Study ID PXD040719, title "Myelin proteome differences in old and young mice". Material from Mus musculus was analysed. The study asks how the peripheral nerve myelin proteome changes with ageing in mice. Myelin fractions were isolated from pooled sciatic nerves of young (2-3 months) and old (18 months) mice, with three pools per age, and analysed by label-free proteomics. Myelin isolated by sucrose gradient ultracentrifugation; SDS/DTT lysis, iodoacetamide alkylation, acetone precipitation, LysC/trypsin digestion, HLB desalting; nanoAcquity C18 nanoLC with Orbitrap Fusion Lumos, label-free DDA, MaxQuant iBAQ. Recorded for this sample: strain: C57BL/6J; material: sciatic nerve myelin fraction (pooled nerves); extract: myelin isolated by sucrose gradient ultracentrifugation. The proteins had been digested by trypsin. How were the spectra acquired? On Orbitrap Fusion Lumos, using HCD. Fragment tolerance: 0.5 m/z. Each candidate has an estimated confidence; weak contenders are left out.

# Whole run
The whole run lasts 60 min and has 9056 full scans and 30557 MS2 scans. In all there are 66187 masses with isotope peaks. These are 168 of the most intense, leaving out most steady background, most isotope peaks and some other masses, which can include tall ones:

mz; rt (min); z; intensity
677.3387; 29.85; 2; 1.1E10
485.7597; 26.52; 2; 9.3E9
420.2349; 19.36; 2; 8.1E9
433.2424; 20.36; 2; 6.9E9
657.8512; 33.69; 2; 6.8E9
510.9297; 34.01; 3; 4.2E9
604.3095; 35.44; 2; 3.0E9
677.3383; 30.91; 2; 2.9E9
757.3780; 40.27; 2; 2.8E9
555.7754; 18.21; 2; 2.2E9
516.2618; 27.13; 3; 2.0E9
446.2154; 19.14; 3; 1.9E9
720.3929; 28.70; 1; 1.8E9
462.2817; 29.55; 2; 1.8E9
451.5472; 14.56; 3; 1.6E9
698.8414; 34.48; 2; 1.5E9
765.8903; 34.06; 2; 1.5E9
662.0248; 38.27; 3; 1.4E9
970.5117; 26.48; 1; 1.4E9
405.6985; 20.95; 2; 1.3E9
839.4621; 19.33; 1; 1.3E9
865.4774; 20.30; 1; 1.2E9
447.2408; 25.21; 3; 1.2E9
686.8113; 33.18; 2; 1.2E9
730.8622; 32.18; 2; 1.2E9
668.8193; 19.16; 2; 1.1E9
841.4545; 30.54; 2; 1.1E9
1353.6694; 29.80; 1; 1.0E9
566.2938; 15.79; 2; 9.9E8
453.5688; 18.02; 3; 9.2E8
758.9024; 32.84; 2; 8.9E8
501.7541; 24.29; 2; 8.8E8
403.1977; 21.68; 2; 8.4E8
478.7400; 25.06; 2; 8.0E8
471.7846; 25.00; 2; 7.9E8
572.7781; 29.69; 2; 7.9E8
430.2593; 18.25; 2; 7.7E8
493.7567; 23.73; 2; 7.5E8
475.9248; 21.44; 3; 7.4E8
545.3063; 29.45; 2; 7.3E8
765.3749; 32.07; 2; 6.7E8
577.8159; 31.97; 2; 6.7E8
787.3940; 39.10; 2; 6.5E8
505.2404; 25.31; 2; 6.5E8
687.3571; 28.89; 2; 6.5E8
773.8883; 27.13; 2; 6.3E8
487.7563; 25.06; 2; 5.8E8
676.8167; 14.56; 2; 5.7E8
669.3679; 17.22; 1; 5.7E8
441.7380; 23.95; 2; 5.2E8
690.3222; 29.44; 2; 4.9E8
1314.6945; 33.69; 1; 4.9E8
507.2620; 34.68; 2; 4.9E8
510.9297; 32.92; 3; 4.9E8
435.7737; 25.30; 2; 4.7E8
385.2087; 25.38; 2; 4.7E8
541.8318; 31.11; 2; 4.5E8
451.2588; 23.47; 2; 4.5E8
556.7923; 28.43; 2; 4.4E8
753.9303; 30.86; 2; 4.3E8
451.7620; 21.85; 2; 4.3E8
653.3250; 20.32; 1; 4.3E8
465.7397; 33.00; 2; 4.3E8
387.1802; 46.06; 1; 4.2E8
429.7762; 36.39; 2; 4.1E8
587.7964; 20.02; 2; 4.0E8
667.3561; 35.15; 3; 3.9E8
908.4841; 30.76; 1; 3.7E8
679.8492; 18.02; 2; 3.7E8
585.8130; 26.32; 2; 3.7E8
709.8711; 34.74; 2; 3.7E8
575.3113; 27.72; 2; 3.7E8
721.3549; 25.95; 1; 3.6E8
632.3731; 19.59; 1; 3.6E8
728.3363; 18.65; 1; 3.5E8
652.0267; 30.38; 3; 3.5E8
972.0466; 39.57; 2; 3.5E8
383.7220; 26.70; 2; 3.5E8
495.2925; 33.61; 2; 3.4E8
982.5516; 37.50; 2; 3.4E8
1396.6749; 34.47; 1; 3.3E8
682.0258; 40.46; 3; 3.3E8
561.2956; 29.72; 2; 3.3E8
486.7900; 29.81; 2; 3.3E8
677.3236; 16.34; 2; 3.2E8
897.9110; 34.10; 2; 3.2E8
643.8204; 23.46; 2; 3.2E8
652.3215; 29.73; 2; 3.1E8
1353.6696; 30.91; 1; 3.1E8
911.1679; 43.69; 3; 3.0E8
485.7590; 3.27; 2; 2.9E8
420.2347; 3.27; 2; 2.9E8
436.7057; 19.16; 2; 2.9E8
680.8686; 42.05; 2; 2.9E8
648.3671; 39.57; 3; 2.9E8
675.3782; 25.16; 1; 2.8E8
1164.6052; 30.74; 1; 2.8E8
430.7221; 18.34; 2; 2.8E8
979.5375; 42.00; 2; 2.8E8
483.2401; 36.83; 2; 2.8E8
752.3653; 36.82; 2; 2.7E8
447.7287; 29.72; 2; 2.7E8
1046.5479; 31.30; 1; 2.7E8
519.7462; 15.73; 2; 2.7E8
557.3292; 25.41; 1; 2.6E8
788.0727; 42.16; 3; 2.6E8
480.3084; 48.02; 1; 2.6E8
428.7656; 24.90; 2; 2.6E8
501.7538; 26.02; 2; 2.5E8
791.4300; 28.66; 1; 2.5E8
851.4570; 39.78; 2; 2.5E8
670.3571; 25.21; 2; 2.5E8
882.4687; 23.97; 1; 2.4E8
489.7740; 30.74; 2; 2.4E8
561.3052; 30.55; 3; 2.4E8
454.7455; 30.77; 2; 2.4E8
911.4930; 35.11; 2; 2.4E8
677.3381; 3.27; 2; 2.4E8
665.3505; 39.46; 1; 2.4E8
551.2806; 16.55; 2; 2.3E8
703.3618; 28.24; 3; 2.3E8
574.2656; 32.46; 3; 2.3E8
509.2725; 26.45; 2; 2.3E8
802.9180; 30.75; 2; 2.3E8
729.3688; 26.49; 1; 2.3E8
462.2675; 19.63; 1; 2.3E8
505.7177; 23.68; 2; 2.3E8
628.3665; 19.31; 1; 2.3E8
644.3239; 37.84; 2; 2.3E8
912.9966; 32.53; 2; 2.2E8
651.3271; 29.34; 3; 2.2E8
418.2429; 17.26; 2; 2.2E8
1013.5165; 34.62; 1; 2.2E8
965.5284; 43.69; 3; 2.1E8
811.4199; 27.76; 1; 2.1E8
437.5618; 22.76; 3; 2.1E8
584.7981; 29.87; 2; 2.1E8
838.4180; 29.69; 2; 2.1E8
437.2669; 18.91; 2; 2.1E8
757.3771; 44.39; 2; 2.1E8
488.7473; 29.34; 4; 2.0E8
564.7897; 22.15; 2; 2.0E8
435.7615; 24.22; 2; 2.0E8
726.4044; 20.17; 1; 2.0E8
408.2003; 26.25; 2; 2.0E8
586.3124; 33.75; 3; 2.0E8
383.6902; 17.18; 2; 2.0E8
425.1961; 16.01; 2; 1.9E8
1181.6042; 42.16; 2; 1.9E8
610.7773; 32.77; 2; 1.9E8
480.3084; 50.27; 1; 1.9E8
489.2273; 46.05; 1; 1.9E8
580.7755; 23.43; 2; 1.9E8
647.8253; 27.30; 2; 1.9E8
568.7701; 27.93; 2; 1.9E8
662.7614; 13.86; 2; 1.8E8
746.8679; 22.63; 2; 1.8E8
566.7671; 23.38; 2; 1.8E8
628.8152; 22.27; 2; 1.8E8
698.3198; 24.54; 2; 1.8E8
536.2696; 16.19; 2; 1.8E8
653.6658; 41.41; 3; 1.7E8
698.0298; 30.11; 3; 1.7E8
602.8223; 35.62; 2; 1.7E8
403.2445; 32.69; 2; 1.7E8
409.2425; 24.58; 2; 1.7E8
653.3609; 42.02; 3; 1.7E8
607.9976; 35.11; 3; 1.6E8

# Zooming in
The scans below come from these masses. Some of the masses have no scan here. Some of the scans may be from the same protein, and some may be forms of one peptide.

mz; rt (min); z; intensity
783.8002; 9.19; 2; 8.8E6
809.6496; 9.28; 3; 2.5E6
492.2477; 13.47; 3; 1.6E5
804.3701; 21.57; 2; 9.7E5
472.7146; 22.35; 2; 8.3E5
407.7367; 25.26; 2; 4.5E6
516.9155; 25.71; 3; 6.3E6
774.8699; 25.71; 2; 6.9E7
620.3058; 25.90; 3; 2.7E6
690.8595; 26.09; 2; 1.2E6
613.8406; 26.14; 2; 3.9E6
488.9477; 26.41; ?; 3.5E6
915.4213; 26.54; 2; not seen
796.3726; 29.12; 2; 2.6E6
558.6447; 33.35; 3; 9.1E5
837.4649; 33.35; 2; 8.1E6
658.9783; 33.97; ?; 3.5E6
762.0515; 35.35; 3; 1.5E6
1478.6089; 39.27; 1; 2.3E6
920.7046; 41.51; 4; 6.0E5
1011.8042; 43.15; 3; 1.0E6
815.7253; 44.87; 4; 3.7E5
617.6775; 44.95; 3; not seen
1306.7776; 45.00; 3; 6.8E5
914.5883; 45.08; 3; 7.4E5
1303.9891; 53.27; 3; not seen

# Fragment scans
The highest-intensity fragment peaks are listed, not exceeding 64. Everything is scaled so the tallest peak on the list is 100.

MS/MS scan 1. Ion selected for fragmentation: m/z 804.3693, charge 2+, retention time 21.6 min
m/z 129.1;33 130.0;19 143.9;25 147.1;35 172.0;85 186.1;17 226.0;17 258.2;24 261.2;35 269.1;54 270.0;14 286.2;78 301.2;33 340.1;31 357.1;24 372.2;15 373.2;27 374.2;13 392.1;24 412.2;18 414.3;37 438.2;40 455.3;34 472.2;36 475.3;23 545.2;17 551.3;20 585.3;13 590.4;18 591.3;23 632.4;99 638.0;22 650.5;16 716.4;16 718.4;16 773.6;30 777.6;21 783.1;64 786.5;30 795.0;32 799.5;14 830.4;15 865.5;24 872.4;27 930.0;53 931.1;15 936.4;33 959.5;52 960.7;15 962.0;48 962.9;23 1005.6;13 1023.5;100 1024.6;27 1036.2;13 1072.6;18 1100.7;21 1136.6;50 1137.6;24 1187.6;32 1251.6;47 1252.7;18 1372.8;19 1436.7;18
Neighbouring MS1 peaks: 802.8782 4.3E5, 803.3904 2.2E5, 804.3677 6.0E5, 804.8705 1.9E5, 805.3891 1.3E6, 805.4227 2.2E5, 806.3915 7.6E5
Match: [+43.0058]-QNADISAM[+15.9949]QDTINK
Match confidence: 90%
Runners-up: none found
Labelled peaks: 129.1 y_1-H2O, 147.1 y_1, 172.0 b_1, 258.2 a_2, 261.2 y_2, 269.1 b_2-NH3, 286.2 b_2, 340.1 b_3-NH3, 357.1 b_3, 455.3 b_4-NH3, 472.2 b_4, 475.3 y_4, 585.3 b_5, 590.4 y_5, 718.4 y_6, 865.5 y_7, 872.4 b_8-H2O, 936.4 y_8, 1005.6 y_9-H2O, 1023.5 y_9, 1024.6 y_9 13C, 1136.6 y_10, 1137.6 y_10 13C, 1251.6 y_11, 1252.7 y_11 13C, 1436.7 y_13

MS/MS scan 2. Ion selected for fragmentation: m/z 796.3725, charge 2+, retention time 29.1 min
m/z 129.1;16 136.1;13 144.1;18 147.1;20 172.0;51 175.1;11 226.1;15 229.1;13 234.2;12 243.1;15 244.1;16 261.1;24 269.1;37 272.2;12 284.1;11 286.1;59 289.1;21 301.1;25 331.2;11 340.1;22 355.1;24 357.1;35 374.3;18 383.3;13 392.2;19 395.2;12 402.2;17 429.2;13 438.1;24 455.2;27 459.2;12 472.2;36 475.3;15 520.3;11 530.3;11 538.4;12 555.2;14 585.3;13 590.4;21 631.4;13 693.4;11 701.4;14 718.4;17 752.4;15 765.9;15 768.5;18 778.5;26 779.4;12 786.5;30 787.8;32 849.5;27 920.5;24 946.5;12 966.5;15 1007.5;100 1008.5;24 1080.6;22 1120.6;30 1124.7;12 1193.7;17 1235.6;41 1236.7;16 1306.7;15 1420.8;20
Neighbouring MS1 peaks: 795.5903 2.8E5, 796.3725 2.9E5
Against scan 1, this peptide measures about 15.99 Da lighter. Recurring here: that scan's b_3, b_4, b_5, y_1, y_2, y_4, y_5 and y_6. Moved by the same mass: scan 1's y_7 to 849.5, y_8 to 920.5, y_9 to 1007.5, y_10 to 1120.6, y_11 to 1235.6.
Match: [+43.0058]-QNADISAMQDTINK
Match confidence: 90%
Runners-up: none found
Labelled peaks: 129.1 y_1-H2O, 144.1 a_1, 147.1 y_1, 172.0 b_1, 243.1 y_2-H2O, 261.1 y_2, 269.1 b_2-NH3, 286.1 b_2, 340.1 b_3-NH3, 357.1 b_3, 374.3 y_3, 455.2 b_4-NH3, 472.2 b_4, 475.3 y_4, 585.3 b_5, 590.4 y_5, 701.4 y_6-NH3, 718.4 y_6, 787.8 prec-H2O^2, 849.5 y_7, 920.5 y_8, 1007.5 y_9, 1008.5 y_9 13C, 1120.6 y_10, 1235.6 y_11, 1236.7 y_11 13C, 1306.7 y_12, 1420.8 y_13

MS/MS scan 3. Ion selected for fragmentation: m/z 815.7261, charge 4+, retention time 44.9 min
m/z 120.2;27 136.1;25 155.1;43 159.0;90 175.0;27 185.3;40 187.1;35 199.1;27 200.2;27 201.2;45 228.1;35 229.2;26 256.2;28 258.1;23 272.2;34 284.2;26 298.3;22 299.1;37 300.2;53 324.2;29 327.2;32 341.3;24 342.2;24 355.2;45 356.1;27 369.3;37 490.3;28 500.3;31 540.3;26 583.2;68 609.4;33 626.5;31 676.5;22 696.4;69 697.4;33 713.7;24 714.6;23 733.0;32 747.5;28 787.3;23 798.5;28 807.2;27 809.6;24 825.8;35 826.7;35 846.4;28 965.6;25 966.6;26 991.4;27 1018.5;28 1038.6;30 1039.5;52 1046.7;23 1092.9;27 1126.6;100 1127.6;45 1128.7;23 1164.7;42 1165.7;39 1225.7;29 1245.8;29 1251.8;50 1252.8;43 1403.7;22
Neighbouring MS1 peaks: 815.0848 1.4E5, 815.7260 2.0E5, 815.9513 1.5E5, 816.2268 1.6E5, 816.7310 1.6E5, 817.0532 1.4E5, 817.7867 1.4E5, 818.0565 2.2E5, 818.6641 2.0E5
Match: EVLQLPDVALEAFALWLVSPLLEVQLKPK with an M+1 precursor
Match confidence: 75%
Runners-up: EVLQLPDVALEAFALWLVSPLLEVQ[+0.9840]LKPK (5%); none of these (20%)
Deamidation and a 13C precursor both add about 1 Da.
Labelled peaks (best match): 120.2 Imm-F, 159.0 Imm-W, 201.2 a_2, 324.2 b_3-H2O, 342.2 b_3, 583.2 b_5, 626.5 y_11^2, 825.8 y_14^2, 965.6 b_9, 991.4 y_17^2, 1164.7 y_10, 1165.7 y_10 13C, 1251.8 y_11, 1252.8 y_11 13C

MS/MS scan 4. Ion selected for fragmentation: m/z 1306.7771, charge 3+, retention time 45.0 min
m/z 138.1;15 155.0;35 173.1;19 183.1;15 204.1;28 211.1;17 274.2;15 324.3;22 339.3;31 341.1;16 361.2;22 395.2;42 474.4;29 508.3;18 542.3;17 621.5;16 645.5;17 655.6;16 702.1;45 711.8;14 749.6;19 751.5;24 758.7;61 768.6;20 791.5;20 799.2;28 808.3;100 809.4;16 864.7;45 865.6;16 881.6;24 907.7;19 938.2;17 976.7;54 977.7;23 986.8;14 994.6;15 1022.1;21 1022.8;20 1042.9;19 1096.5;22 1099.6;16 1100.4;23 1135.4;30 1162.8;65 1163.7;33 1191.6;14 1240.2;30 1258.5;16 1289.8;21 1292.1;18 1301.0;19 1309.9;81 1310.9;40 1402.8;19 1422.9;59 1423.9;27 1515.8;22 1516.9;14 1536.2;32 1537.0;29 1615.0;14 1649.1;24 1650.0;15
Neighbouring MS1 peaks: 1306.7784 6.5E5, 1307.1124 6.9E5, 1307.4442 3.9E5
Match: TVSWFSPNEKILIVIFPILAILLFWGKFGILTLK with an M+1 precursor
Match confidence: 99%
Runners-up: none found
Labelled peaks: 183.1 b_2-H2O, 361.2 y_3, 474.4 b_4 or y_4, 621.5 b_5, 645.5 b_11^2, 655.6 y_11^2, 702.1 b_12^2, 758.7 b_13^2, 768.6 y_13^2 or y_20^3, 791.5 y_7, 808.3 b_14^2, 864.7 b_15^2, 938.2 b_16^2, 976.7 y_9, 977.7 y_9 13C, 986.8 b_17^2, 1022.1 y_18^2, 1099.6 b_19^2, 1135.4 b_20^2, 1162.8 y_10, 1163.7 y_10 13C, 1191.6 b_21^2, 1258.5 y_22^2, 1289.8 b_11, 1309.9 y_11, 1310.9 y_11 13C, 1402.8 b_12, 1422.9 y_12, 1423.9 y_12 13C, 1515.8 b_13, 1516.9 b_13 13C, 1536.2 y_13, 1537.0 y_13 13C, 1615.0 b_14, 1649.1 y_14, 1650.0 y_14 13C

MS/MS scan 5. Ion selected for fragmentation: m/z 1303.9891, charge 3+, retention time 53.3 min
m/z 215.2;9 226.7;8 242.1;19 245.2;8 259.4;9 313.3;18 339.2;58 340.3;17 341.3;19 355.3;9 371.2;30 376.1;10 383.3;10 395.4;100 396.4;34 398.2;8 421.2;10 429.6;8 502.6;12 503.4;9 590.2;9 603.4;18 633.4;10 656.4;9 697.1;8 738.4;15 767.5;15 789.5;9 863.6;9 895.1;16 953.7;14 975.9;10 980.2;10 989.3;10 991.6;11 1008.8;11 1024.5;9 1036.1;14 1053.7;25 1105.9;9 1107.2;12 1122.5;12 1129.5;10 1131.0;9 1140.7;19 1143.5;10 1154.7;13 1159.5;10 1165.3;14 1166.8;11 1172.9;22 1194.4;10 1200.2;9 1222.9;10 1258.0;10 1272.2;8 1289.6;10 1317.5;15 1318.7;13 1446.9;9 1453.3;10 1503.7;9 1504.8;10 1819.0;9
Match: IQLVSSTPHELSISISNVALADEGEYTCSIFTMPVR with an M+2 precursor
Match confidence: 90%
Runners-up: none found
Labelled peaks: 242.1 b_2, 355.3 b_3, 371.2 y_3, 376.1 y_6^2, 603.4 y_5, 863.6 y_7, 953.7 b_18^2, 980.2 b_19-H2O^2, 989.3 b_19^2, 1053.7 y_9, 1154.7 y_10, 1194.4 b_23-H2O^2, 1317.5 y_11, 1318.7 y_11 13C, 1446.9 y_12, 1503.7 y_13, 1819.0 y_16

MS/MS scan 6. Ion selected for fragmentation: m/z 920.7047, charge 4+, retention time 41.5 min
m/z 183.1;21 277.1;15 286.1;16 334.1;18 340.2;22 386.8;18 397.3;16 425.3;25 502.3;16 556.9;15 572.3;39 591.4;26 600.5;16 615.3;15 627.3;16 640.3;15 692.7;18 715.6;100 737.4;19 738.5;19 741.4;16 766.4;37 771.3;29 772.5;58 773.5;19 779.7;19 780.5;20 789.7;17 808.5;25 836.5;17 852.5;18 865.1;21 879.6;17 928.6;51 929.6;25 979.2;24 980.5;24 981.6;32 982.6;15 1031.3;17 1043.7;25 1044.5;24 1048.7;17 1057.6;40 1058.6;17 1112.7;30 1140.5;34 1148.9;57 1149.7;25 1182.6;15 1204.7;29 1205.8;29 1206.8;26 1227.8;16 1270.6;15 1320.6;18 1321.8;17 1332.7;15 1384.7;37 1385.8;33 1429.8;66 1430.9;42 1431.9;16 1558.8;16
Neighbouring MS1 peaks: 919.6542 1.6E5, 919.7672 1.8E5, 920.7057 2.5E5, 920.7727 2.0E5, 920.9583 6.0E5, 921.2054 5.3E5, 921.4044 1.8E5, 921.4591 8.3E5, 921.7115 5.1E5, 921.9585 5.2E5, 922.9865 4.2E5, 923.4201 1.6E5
Match: GM[+15.9949]NALHVLEMSANPLENNGIEPGAFEGVTVFHIR
Match confidence: 98%
Runners-up: none found
Labelled peaks: 386.8 y_6^2, 425.3 y_3, 556.9 b_10^2, 572.3 y_4, 600.5 b_11^2, 615.3 y_17^3, 640.3 b_6, 715.6 y_13^2, 741.4 b_14^2, 766.4 y_21^3, 772.5 y_6, 773.5 y_6 13C, 836.5 y_15^2, 852.5 b_8, 865.1 y_16^2, 928.6 y_8, 929.6 y_8 13C, 979.2 y_18^2, 981.6 b_9, 982.6 b_9 13C, 1043.7 y_19^2, 1057.6 y_9, 1058.6 y_9 13C, 1112.7 b_10, 1148.9 y_21^2, 1182.6 b_11-NH3, 1204.7 y_10, 1205.8 y_22^2, 1270.6 b_12, 1332.7 y_12, 1384.7 b_13, 1385.8 b_13 13C, 1429.8 y_13, 1430.9 y_13 13C, 1558.8 y_14

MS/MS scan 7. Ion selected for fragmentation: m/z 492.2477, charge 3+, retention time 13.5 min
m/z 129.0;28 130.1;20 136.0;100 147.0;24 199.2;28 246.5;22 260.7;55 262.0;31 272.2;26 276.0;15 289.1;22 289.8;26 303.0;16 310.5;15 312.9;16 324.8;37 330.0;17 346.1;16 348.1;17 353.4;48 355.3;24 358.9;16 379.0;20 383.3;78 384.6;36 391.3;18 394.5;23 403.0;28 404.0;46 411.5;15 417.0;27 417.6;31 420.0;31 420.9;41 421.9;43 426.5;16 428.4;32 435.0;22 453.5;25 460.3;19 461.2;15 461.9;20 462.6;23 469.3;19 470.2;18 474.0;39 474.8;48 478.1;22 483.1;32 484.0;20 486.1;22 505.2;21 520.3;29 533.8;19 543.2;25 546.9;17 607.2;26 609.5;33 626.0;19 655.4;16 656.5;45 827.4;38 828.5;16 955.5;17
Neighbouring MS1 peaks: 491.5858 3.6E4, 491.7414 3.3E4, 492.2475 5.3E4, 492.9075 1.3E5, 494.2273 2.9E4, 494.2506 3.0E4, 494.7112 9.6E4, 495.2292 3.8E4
Match: RIIHGAGYSEEDK
Match confidence: 99%
Runners-up: none found
Labelled peaks: 129.0 a_1 or y_1-H2O, 136.0 Imm-Y, 147.0 y_1, 260.7 b_4^2 or y_4^2, 262.0 y_2, 289.1 b_5^2, 324.8 b_6^2, 353.4 b_7^2, 355.3 a_3, 383.3 b_3, 391.3 y_3, 435.0 b_8^2, 469.3 b_9-H2O^2 or y_9-H2O^2, 478.1 y_9^2 or b_9^2, 520.3 y_4 or b_4, 533.8 b_10-H2O^2, 543.2 b_10^2, 546.9 y_10^2, 607.2 y_5 or b_11^2, 827.4 y_7, 828.5 y_7 13C, 955.5 b_9 or y_9

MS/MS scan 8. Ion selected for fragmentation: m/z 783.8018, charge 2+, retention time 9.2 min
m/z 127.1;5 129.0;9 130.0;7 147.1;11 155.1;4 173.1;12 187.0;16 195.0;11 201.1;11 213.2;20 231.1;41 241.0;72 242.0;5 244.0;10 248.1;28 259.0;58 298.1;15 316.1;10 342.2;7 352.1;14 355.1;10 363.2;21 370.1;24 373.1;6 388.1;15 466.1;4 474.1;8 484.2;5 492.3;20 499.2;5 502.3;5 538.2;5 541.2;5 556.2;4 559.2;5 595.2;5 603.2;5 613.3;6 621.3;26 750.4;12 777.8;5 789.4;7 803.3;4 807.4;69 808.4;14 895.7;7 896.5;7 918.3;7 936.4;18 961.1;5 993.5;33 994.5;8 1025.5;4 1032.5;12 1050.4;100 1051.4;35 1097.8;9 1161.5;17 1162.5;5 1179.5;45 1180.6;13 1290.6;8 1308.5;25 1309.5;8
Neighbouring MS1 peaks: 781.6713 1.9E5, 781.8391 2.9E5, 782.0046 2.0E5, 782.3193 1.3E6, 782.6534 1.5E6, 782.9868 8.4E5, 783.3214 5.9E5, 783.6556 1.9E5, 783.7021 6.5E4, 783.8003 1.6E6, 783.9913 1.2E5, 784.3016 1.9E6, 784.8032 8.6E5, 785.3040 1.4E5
Match: EEEEGGEGEEEDTK
Match confidence: 99%
Runners-up: none found
Labelled peaks: 147.1 y_1, 231.1 a_2, 241.0 b_2-H2O, 248.1 y_2, 259.0 b_2, 363.2 y_3, 370.1 b_3-H2O, 388.1 b_3, 492.3 y_4, 499.2 b_4-H2O, 556.2 b_5-H2O, 613.3 b_6-H2O, 621.3 y_5, 750.4 y_6, 807.4 y_7, 808.4 y_7 13C, 936.4 y_8, 993.5 y_9, 994.5 y_9 13C, 1032.5 y_10-H2O, 1050.4 y_10, 1051.4 y_10 13C, 1161.5 y_11-H2O, 1179.5 y_11, 1180.6 y_11 13C, 1290.6 y_12-H2O, 1308.5 y_12, 1309.5 y_12 13C

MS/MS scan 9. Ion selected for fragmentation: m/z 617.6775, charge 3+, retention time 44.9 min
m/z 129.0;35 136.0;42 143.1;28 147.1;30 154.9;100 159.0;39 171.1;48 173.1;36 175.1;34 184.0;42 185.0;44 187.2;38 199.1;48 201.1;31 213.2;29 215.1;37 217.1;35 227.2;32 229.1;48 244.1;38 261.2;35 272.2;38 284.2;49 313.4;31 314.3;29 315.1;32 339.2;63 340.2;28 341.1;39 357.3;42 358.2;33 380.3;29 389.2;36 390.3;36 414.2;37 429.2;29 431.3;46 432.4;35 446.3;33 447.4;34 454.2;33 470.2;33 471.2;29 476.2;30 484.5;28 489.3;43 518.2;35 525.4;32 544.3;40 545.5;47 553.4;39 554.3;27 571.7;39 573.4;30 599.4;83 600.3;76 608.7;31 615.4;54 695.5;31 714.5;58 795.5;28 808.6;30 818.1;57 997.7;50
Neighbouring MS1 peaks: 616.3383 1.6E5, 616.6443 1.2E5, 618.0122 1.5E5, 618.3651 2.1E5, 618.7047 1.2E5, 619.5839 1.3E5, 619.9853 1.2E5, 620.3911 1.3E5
Match: [+42.0106]-ACPLDQAIGLLVAIFHK
Match confidence: 99%
Runners-up: none found
Labelled peaks: 147.1 y_1, 217.1 b_2, 284.2 y_2, 431.3 y_3, 544.3 y_4, 615.4 y_5, 714.5 y_6, 818.1 y_15^2, 997.7 y_9

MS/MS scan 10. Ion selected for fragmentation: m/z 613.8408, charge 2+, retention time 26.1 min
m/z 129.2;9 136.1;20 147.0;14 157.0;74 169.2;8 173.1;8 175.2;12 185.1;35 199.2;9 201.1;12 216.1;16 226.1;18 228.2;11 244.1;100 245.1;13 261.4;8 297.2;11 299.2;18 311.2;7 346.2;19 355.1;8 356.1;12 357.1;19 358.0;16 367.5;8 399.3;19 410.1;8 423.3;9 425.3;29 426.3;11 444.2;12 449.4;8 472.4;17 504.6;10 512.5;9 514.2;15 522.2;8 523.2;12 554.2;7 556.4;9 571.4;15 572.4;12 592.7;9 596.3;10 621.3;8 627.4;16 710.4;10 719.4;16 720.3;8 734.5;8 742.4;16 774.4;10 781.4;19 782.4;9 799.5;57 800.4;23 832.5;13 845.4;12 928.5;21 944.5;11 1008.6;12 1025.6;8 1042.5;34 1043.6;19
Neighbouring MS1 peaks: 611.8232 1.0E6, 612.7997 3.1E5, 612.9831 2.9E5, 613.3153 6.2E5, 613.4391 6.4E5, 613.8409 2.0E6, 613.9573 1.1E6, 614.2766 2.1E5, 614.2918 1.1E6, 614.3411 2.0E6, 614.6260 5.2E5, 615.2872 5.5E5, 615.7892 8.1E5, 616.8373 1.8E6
Match: ALNEGGLQSIPK
Match confidence: 99%
Runners-up: none found
Labelled peaks: 147.0 y_1, 157.0 a_2, 185.1 b_2, 226.1 y_2-H2O, 244.1 y_2, 299.2 b_3, 357.1 y_3, 444.2 y_4, 514.2 a_6, 554.2 y_5-H2O, 627.4 a_7, 742.4 y_7, 781.4 y_8-H2O, 799.5 y_8, 800.4 y_8 13C, 928.5 y_9, 1025.6 y_10-NH3, 1042.5 y_10, 1043.6 y_10 13C

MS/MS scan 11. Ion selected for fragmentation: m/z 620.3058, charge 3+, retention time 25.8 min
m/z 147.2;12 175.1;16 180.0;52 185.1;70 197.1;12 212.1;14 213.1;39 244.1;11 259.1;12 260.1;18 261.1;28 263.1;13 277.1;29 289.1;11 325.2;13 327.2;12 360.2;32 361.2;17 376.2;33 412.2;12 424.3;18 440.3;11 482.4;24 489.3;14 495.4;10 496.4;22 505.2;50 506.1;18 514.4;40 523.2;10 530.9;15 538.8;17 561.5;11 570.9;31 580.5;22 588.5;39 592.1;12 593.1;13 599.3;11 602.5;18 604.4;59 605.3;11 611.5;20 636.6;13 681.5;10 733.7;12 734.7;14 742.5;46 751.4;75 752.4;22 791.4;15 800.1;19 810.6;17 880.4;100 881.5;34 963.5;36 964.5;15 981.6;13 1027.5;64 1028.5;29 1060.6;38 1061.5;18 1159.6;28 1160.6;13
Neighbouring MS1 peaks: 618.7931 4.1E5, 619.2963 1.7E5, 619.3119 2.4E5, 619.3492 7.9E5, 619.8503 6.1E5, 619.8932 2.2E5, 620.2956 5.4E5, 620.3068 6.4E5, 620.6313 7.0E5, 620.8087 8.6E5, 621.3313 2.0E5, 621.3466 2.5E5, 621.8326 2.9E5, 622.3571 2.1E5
Match: FDLR[+0.9840]ASCDAQTYGIGLK
Match confidence: 65%
Runners-up: FDLRASCDAQ[+0.9840]TYGIGLK (30%)
The site of the modification is ambiguous.
Labelled peaks (best match): 147.2 y_1, 260.1 y_2, 263.1 b_2, 376.2 b_3, 412.2 y_4-H2O, 440.3 y_8^2, 495.4 y_14^3, 604.4 b_5, 742.5 y_14^2, 751.4 y_7, 752.4 y_7 13C, 791.4 b_15-H2O^2

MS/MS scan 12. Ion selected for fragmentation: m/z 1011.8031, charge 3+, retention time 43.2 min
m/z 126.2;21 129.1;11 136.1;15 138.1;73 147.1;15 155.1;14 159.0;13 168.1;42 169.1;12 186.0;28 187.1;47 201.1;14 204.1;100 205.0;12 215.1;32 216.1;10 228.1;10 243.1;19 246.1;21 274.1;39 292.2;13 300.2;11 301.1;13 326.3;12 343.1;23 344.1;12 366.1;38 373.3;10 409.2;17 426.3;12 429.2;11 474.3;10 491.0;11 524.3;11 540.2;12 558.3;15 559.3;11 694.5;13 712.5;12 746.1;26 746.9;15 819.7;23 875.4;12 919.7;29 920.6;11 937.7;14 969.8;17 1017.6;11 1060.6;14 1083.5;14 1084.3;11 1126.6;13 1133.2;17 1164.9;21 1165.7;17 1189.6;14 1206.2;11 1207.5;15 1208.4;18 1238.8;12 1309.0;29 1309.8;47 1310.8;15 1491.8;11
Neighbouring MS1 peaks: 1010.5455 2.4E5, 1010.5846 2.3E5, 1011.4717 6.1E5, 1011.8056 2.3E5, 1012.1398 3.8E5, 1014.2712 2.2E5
Match: DVQNTFYDIVAEFGPM[+15.9949]EHTQAVDYVK with an M+1 precursor
Match confidence: 40%
Runners-up: DVQNTFYDIVAEFGPM[+15.9949]EHTQ[+0.9840]AVDYVK (10%); none of these (50%)
Deamidation and a 13C precursor both add about 1 Da.
Labelled peaks (best match): 129.1 y_1-H2O, 136.1 Imm-Y, 147.1 y_1, 187.1 a_2, 215.1 b_2, 228.1 y_2-H2O, 246.1 y_2, 343.1 b_3, 409.2 y_3, 429.2 a_4, 524.3 y_4, 540.2 b_5-H2O, 558.3 b_5, 746.1 y_13^2, 919.7 y_16^2, 1060.6 y_9, 1164.9 y_20^2, 1189.6 y_10

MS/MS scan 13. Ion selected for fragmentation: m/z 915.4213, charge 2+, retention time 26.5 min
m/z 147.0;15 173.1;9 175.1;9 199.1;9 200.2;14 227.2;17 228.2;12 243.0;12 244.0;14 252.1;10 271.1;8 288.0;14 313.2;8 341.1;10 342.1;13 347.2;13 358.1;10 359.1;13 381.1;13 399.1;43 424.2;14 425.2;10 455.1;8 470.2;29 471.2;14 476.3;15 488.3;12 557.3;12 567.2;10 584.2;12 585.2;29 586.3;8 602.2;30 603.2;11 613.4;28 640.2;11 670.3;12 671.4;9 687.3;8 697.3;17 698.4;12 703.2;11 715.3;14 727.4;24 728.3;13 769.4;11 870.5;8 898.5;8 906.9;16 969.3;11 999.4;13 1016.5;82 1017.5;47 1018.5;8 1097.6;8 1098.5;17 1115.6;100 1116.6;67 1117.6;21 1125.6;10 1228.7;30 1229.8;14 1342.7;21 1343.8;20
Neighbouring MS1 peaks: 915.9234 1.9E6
Match: EDDGANIVCSVNHESLK
Match confidence: 99%
Runners-up: none found
Labelled peaks: 147.0 y_1, 227.2 b_2-H2O, 342.1 b_3-H2O, 347.2 y_3, 399.1 b_4-H2O, 470.2 b_5-H2O, 476.3 y_4, 488.3 b_5, 584.2 b_6-H2O, 585.2 b_6-NH3, 586.3 b_6-NH3 13C, 602.2 b_6, 603.2 b_6 13C, 613.4 y_5, 687.3 a_7, 697.3 b_7-H2O, 715.3 b_7, 727.4 y_6, 728.3 y_6 13C, 1016.5 y_9, 1017.5 y_9 13C, 1097.6 y_10-H2O, 1115.6 y_10, 1116.6 y_10 13C, 1228.7 y_11, 1229.8 y_11 13C, 1342.7 y_12, 1343.8 y_12 13C

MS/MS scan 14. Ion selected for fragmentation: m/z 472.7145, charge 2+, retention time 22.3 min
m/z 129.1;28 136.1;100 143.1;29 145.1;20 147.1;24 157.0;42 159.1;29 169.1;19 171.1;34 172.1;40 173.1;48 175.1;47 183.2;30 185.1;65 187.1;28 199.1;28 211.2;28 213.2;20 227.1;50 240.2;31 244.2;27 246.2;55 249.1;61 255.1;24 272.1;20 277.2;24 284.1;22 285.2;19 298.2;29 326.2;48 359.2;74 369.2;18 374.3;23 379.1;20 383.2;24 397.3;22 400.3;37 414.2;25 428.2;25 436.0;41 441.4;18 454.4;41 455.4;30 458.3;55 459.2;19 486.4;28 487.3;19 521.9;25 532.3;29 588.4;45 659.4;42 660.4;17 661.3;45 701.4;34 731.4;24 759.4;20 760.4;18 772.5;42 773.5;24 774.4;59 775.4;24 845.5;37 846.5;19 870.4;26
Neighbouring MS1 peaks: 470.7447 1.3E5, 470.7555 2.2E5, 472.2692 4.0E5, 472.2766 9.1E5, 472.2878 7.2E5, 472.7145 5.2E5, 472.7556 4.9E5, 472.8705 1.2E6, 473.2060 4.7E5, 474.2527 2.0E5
Match: GDAGWADPR
Match confidence: 50%
Runners-up: none of these (50%)
Labelled peaks: 145.1 a_2, 157.0 y_1-H2O, 159.1 Imm-W, 173.1 b_2, 175.1 y_1, 244.2 b_3, 272.1 y_2, 369.2 y_3-H2O, 458.3 y_4, 459.2 y_4 13C, 701.4 y_6, 772.5 y_7, 773.5 y_7 13C, 870.4 y_8-NH3

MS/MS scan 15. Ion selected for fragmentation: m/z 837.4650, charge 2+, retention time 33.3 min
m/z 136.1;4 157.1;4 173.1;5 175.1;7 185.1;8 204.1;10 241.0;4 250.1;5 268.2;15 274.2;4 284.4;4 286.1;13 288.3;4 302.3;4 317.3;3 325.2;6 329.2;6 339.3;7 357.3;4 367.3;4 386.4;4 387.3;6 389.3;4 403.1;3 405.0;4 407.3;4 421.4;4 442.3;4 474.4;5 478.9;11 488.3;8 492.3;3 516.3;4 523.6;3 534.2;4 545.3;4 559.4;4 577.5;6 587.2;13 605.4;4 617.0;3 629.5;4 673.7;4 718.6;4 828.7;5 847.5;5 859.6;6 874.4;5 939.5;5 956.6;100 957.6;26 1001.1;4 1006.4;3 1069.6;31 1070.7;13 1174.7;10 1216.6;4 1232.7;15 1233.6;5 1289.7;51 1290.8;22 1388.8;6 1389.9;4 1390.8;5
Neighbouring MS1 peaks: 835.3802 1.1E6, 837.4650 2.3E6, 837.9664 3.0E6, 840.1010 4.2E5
Match: IATVGYLPTQQDVLR
Match confidence: 99%
Runners-up: none found
Labelled peaks: 136.1 Imm-Y, 175.1 y_1, 185.1 b_2, 268.2 b_3-H2O, 286.1 b_3, 288.3 y_2, 357.3 a_4, 367.3 b_4-H2O, 387.3 y_3, 442.3 b_5, 478.9 y_8^2, 577.5 a_6, 587.2 b_6-H2O, 605.4 b_6, 617.0 y_10^2, 718.6 b_7, 859.6 y_7, 939.5 y_8-NH3, 956.6 y_8, 957.6 y_8 13C, 1069.6 y_9, 1070.7 y_9 13C, 1232.7 y_10, 1233.6 y_10 13C, 1289.7 y_11, 1290.8 y_11 13C, 1388.8 y_12, 1389.9 y_12 13C

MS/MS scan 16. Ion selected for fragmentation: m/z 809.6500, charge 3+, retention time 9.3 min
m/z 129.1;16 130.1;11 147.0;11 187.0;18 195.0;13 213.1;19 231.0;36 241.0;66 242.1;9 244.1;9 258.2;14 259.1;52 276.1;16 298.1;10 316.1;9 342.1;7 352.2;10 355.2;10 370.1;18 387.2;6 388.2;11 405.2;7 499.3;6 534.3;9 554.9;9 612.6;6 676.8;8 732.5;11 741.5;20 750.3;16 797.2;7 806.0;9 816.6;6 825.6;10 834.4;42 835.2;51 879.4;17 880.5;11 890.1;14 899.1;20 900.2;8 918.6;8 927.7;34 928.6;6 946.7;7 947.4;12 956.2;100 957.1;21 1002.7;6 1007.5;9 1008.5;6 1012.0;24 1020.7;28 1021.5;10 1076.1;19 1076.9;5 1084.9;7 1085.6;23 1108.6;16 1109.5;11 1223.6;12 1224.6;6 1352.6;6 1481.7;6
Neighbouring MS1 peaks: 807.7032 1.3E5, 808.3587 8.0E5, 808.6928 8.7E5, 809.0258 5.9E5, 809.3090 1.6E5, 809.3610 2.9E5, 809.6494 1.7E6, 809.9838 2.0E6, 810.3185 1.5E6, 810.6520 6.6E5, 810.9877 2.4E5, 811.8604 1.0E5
Against scan 8, this peptide measures about 860.34 Da heavier. Recurring here: that scan's b_2, b_3 and y_1. Moved by the same mass: that scan's y_2 to 1108.6 (y_9 here), y_3 to 1223.6 (y_10 here), y_4 to 1352.6 (y_11 here), y_5 to 1481.7 (y_12 here).
Match: EEEEGGEGEEEDTKESEEEEK
Match confidence: 99%
Runners-up: none found
Labelled peaks: 129.1 y_1-H2O, 147.0 y_1, 231.0 a_2, 241.0 b_2-H2O, 258.2 y_2-H2O, 259.1 b_2, 276.1 y_2, 316.1 b_6^2, 370.1 b_3-H2O, 387.2 y_3-H2O, 388.2 b_3, 405.2 y_3, 499.3 b_4-H2O, 534.3 y_4, 554.9 y_9^2, 676.8 y_11^2, 732.5 y_12-H2O^2, 741.5 y_12^2, 750.3 y_6, 806.0 y_13^2, 825.6 y_14-H2O^2, 834.4 y_14^2, 879.4 y_7, 880.5 y_7 13C, 899.1 y_15^2, 918.6 y_16-H2O^2, 927.7 y_16^2, 956.2 y_17^2, 1007.5 y_8, 1008.5 y_8 13C, 1012.0 b_18^2, 1020.7 y_18^2, 1076.1 y_19-H2O^2 or b_19^2, 1084.9 y_19^2, 1108.6 y_9, 1109.5 y_9 13C, 1223.6 y_10, 1224.6 y_10 13C, 1352.6 y_11, 1481.7 y_12

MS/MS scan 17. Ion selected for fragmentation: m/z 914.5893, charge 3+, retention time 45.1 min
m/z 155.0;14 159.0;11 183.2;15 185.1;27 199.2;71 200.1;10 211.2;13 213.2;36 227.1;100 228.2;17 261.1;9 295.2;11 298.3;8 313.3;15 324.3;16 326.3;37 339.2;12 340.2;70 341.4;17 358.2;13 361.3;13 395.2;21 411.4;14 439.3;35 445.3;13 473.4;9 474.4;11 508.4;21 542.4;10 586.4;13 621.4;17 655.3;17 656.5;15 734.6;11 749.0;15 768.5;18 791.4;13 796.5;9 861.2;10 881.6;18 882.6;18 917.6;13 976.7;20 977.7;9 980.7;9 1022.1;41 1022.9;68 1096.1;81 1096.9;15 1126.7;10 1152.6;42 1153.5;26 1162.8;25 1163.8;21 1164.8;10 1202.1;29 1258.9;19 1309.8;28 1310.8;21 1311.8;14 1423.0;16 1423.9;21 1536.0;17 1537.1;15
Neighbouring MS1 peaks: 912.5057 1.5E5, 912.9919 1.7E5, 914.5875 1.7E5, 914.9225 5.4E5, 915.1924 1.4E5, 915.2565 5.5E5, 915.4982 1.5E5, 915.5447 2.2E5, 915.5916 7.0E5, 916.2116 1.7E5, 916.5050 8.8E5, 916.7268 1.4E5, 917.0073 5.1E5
Match: ILIVIFPILAILLFWGKFGILTLK
Match confidence: 99%
Runners-up: none found
Labelled peaks: 159.0 Imm-W, 199.2 a_2, 227.1 b_2, 340.2 b_3, 361.3 y_3, 411.4 a_4, 439.3 b_4, 474.4 y_4, 791.4 y_7, 796.5 b_7, 976.7 y_9, 977.7 y_9 13C, 1022.1 y_18^2, 1096.1 y_19^2, 1152.6 y_20^2, 1162.8 y_10, 1163.8 y_10 13C, 1202.1 y_21^2, 1309.8 y_11, 1310.8 y_11 13C, 1423.0 y_12, 1536.0 y_13, 1537.1 y_13 13C

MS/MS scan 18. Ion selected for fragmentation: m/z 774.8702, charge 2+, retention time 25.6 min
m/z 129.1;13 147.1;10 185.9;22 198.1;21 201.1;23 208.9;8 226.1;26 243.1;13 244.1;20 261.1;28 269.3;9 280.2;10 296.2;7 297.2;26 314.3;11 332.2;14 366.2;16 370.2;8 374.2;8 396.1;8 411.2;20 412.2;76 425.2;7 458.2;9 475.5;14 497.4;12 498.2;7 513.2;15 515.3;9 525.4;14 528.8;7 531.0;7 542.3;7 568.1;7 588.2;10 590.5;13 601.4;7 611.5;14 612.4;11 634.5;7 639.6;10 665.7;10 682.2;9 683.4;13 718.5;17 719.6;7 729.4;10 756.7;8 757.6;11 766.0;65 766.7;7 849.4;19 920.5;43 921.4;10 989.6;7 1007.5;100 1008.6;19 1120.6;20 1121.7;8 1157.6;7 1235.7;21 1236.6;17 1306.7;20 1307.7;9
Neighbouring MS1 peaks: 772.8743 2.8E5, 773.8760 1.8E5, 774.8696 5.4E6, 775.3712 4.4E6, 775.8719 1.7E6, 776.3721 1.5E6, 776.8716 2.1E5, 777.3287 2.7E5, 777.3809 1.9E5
Compared with scan 2, this peptide measures about 43.00 Da lighter. Recurring here: scan 2's y_5, y_6, y_7, y_8, y_9, y_10, y_11 and y_12. Shifted by that mass: scan 2's b_2 to 243.1, b_3 to 314.3, b_5 to 542.3.
Match: QNADISAMQDTINK
Match confidence: 99%
Runners-up: none found
Labelled peaks: 129.1 y_1-H2O, 147.1 y_1, 226.1 b_2-NH3, 243.1 b_2, 244.1 y_2-NH3, 296.2 b_3-H2O, 297.2 b_3-NH3, 314.3 b_3, 374.2 y_3, 411.2 b_4-H2O, 412.2 b_4-NH3, 425.2 y_7^2, 475.5 y_4, 525.4 b_5-NH3, 542.3 b_5, 590.5 y_5, 601.4 a_6, 611.5 b_6-H2O, 683.4 b_7-NH3, 718.5 y_6, 719.6 y_6 13C, 766.0 prec-H2O^2, 849.4 y_7, 920.5 y_8, 921.4 y_8 13C, 989.6 y_9-H2O, 1007.5 y_9, 1008.6 y_9 13C, 1120.6 y_10, 1121.7 y_10 13C, 1157.6 b_11-H2O, 1235.7 y_11, 1236.6 y_11 13C, 1306.7 y_12, 1307.7 y_12 13C

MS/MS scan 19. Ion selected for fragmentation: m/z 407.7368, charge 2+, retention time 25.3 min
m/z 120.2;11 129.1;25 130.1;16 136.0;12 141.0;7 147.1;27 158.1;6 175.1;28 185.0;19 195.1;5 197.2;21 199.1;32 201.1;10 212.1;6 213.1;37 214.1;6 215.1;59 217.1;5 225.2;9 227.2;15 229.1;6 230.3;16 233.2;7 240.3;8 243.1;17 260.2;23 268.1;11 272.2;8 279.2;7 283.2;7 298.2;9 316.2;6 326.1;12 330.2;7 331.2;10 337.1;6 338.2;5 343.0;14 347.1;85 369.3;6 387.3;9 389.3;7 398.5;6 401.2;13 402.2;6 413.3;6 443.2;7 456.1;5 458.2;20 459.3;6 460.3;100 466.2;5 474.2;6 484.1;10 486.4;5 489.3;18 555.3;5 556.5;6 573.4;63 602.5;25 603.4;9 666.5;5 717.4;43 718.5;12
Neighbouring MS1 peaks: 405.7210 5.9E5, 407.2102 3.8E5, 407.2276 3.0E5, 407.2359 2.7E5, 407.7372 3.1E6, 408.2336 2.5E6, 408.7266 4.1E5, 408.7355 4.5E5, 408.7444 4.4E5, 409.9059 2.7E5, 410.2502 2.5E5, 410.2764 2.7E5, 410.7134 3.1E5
Match: PDLSAALK
Match confidence: 99%
Runners-up: none found
Labelled peaks: 129.1 y_1-H2O, 147.1 y_1, 195.1 b_2-H2O, 213.1 b_2, 260.2 y_2, 298.2 a_3, 326.1 b_3, 331.2 y_3, 413.3 b_4, 466.2 b_5-H2O, 484.1 b_5, 489.3 y_5, 555.3 b_6, 602.5 y_6, 603.4 y_6 13C, 717.4 y_7, 718.5 y_7 13C

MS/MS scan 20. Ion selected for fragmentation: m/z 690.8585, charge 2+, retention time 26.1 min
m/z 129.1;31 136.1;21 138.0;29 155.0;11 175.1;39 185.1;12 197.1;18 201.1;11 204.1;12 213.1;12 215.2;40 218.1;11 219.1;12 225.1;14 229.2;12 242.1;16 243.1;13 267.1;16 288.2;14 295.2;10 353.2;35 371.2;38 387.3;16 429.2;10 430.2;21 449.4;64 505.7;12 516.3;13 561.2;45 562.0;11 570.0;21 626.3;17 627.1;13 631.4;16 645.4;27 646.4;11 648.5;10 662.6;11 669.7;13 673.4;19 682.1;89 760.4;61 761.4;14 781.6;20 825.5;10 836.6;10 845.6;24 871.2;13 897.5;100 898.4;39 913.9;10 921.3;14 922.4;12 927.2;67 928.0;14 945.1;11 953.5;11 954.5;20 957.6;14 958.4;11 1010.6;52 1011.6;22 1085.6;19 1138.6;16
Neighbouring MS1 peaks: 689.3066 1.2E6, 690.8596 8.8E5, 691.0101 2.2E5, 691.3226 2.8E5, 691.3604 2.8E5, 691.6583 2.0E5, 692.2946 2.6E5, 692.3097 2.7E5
Match: ELQIHDEEVLR
Match confidence: 99%
Runners-up: none found
Labelled peaks: 175.1 y_1, 215.2 a_2, 225.1 b_2-H2O, 288.2 y_2, 353.2 b_3-H2O, 371.2 b_3, 387.3 y_3, 449.4 y_7^2, 516.3 y_4, 570.0 y_9^2, 645.4 y_5, 646.4 y_5 13C, 682.1 prec-H2O^2, 760.4 y_6, 761.4 y_6 13C, 897.5 y_7, 898.4 y_7 13C, 1010.6 y_8, 1011.6 y_8 13C, 1138.6 y_9

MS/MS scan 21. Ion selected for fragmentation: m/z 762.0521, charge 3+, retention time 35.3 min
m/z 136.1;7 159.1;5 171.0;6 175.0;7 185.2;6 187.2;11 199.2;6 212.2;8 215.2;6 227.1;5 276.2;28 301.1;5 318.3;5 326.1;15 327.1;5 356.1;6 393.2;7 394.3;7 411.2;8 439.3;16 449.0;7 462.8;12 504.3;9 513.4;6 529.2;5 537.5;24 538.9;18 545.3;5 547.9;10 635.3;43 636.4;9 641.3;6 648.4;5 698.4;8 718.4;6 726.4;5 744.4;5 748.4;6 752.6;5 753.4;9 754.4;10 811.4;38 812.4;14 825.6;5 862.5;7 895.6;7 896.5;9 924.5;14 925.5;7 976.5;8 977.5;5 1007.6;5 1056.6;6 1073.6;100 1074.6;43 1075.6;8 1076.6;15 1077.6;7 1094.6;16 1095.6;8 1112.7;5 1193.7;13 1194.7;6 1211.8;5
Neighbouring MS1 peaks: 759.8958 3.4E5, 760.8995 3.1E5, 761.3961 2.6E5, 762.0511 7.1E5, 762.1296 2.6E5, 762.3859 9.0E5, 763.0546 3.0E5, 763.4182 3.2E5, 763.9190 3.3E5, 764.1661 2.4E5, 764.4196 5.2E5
Match: VVHCSDLGLTSVPNNIPFDTR
Match confidence: 99%
Runners-up: none found
Labelled peaks: 175.0 y_1, 199.2 b_2, 276.2 y_2, 411.2 a_4, 439.3 b_4, 462.8 b_9^2, 504.3 b_10-H2O^2, 513.4 b_10^2, 537.5 y_9^2, 547.9 b_11-H2O^2, 635.3 y_5, 636.4 y_5 13C, 641.3 b_6, 726.4 a_7, 748.4 y_6, 754.4 b_7, 811.4 b_8, 812.4 b_8 13C, 825.6 b_16^2, 862.5 y_7, 896.5 a_9, 924.5 b_9, 925.5 b_9 13C, 976.5 y_8, 977.5 y_8 13C, 1007.6 b_10-H2O, 1056.6 y_9-NH3, 1073.6 y_9, 1074.6 y_9 13C, 1094.6 b_11-H2O, 1095.6 b_11-H2O 13C, 1112.7 b_11, 1193.7 b_12-H2O, 1194.7 b_12-H2O 13C, 1211.8 b_12

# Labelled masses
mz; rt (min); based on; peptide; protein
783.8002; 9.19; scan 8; EEEEGGEGEEEDTK; Nefl
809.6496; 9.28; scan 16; EEEEGGEGEEEDTKESEEEEK; Nefl
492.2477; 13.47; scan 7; RIIHGAGYSEEDK; Gna11
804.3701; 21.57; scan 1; [+43.0058]-QNADISAM[+15.9949]QDTINK; Nefl
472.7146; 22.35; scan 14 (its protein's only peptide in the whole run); GDAGWADPR (uncertain); Ikbip, if the peptide is right (rests on one peptide)
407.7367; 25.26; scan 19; PDLSAALK; Nefl
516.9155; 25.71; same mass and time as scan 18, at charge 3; QNADISAMQDTINK; Nefl
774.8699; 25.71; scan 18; QNADISAMQDTINK; Nefl
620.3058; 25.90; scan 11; FDLR[+0.9840]ASCDAQTYGIGLK (site uncertain); Etfdh
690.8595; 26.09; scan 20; ELQIHDEEVLR; Frmd8
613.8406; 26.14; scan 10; ALNEGGLQSIPK; Etfdh
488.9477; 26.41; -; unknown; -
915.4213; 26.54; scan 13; EDDGANIVCSVNHESLK; Cadm3
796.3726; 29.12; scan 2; [+43.0058]-QNADISAMQDTINK; Nefl
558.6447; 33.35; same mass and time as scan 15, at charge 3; IATVGYLPTQQDVLR; Gna11
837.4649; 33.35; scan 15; IATVGYLPTQQDVLR; Gna11
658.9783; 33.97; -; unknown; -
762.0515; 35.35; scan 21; VVHCSDLGLTSVPNNIPFDTR; Aspn
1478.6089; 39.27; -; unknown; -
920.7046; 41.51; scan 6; GM[+15.9949]NALHVLEMSANPLENNGIEPGAFEGVTVFHIR; Aspn
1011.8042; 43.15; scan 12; DVQNTFYDIVAEFGPM[+15.9949]EHTQAVDYVK with an M+1 precursor (only a guess); Por, if the peptide is right
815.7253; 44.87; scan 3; EVLQLPDVALEAFALWLVSPLLEVQLKPK with an M+1 precursor (uncertain); Frmd8, if the peptide is right
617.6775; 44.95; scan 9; [+42.0106]-ACPLDQAIGLLVAIFHK; S100a6
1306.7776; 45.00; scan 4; TVSWFSPNEKILIVIFPILAILLFWGKFGILTLK with an M+1 precursor; Cd47
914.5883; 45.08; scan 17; ILIVIFPILAILLFWGKFGILTLK; Cd47
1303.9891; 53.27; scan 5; IQLVSSTPHELSISISNVALADEGEYTCSIFTMPVR with an M+2 precursor; Cadm3

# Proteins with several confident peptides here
- Scans 1, 2, 8, 16, 18 and 19: 4 peptides of Neurofilament light polypeptide (Nefl, P08551). These scans cover residues 253-260, 341-354 and 508-528 of its 543 residues.
- Scans 4 and 17: 2 peptides of Leukocyte surface antigen CD47 (Cd47, Q61735). These scans cover residues 131-164 of its 303 residues.
- Scans 5 and 13: 2 peptides of Cell adhesion molecule 3 (Cadm3, Q99N28). These scans cover residues 81-116 and 199-215 of its 396 residues.
- Scans 6 and 21: 2 peptides of Asporin (Aspn, Q99MQ4). These scans cover residues 78-98 and 186-219 of its 373 residues.
- Scans 7 and 15: 2 peptides of Guanine nucleotide-binding protein subunit alpha-11 (Gna11, P21278). These scans cover residues 60-72 and 167-181 of its 359 residues.
- Scans 10 and 11: 2 peptides of Electron transfer flavoprotein-ubiquinone oxidoreductase, mitochondrial (Etfdh, Q921G7). These scans cover residues 259-275 and 364-375 of its 616 residues.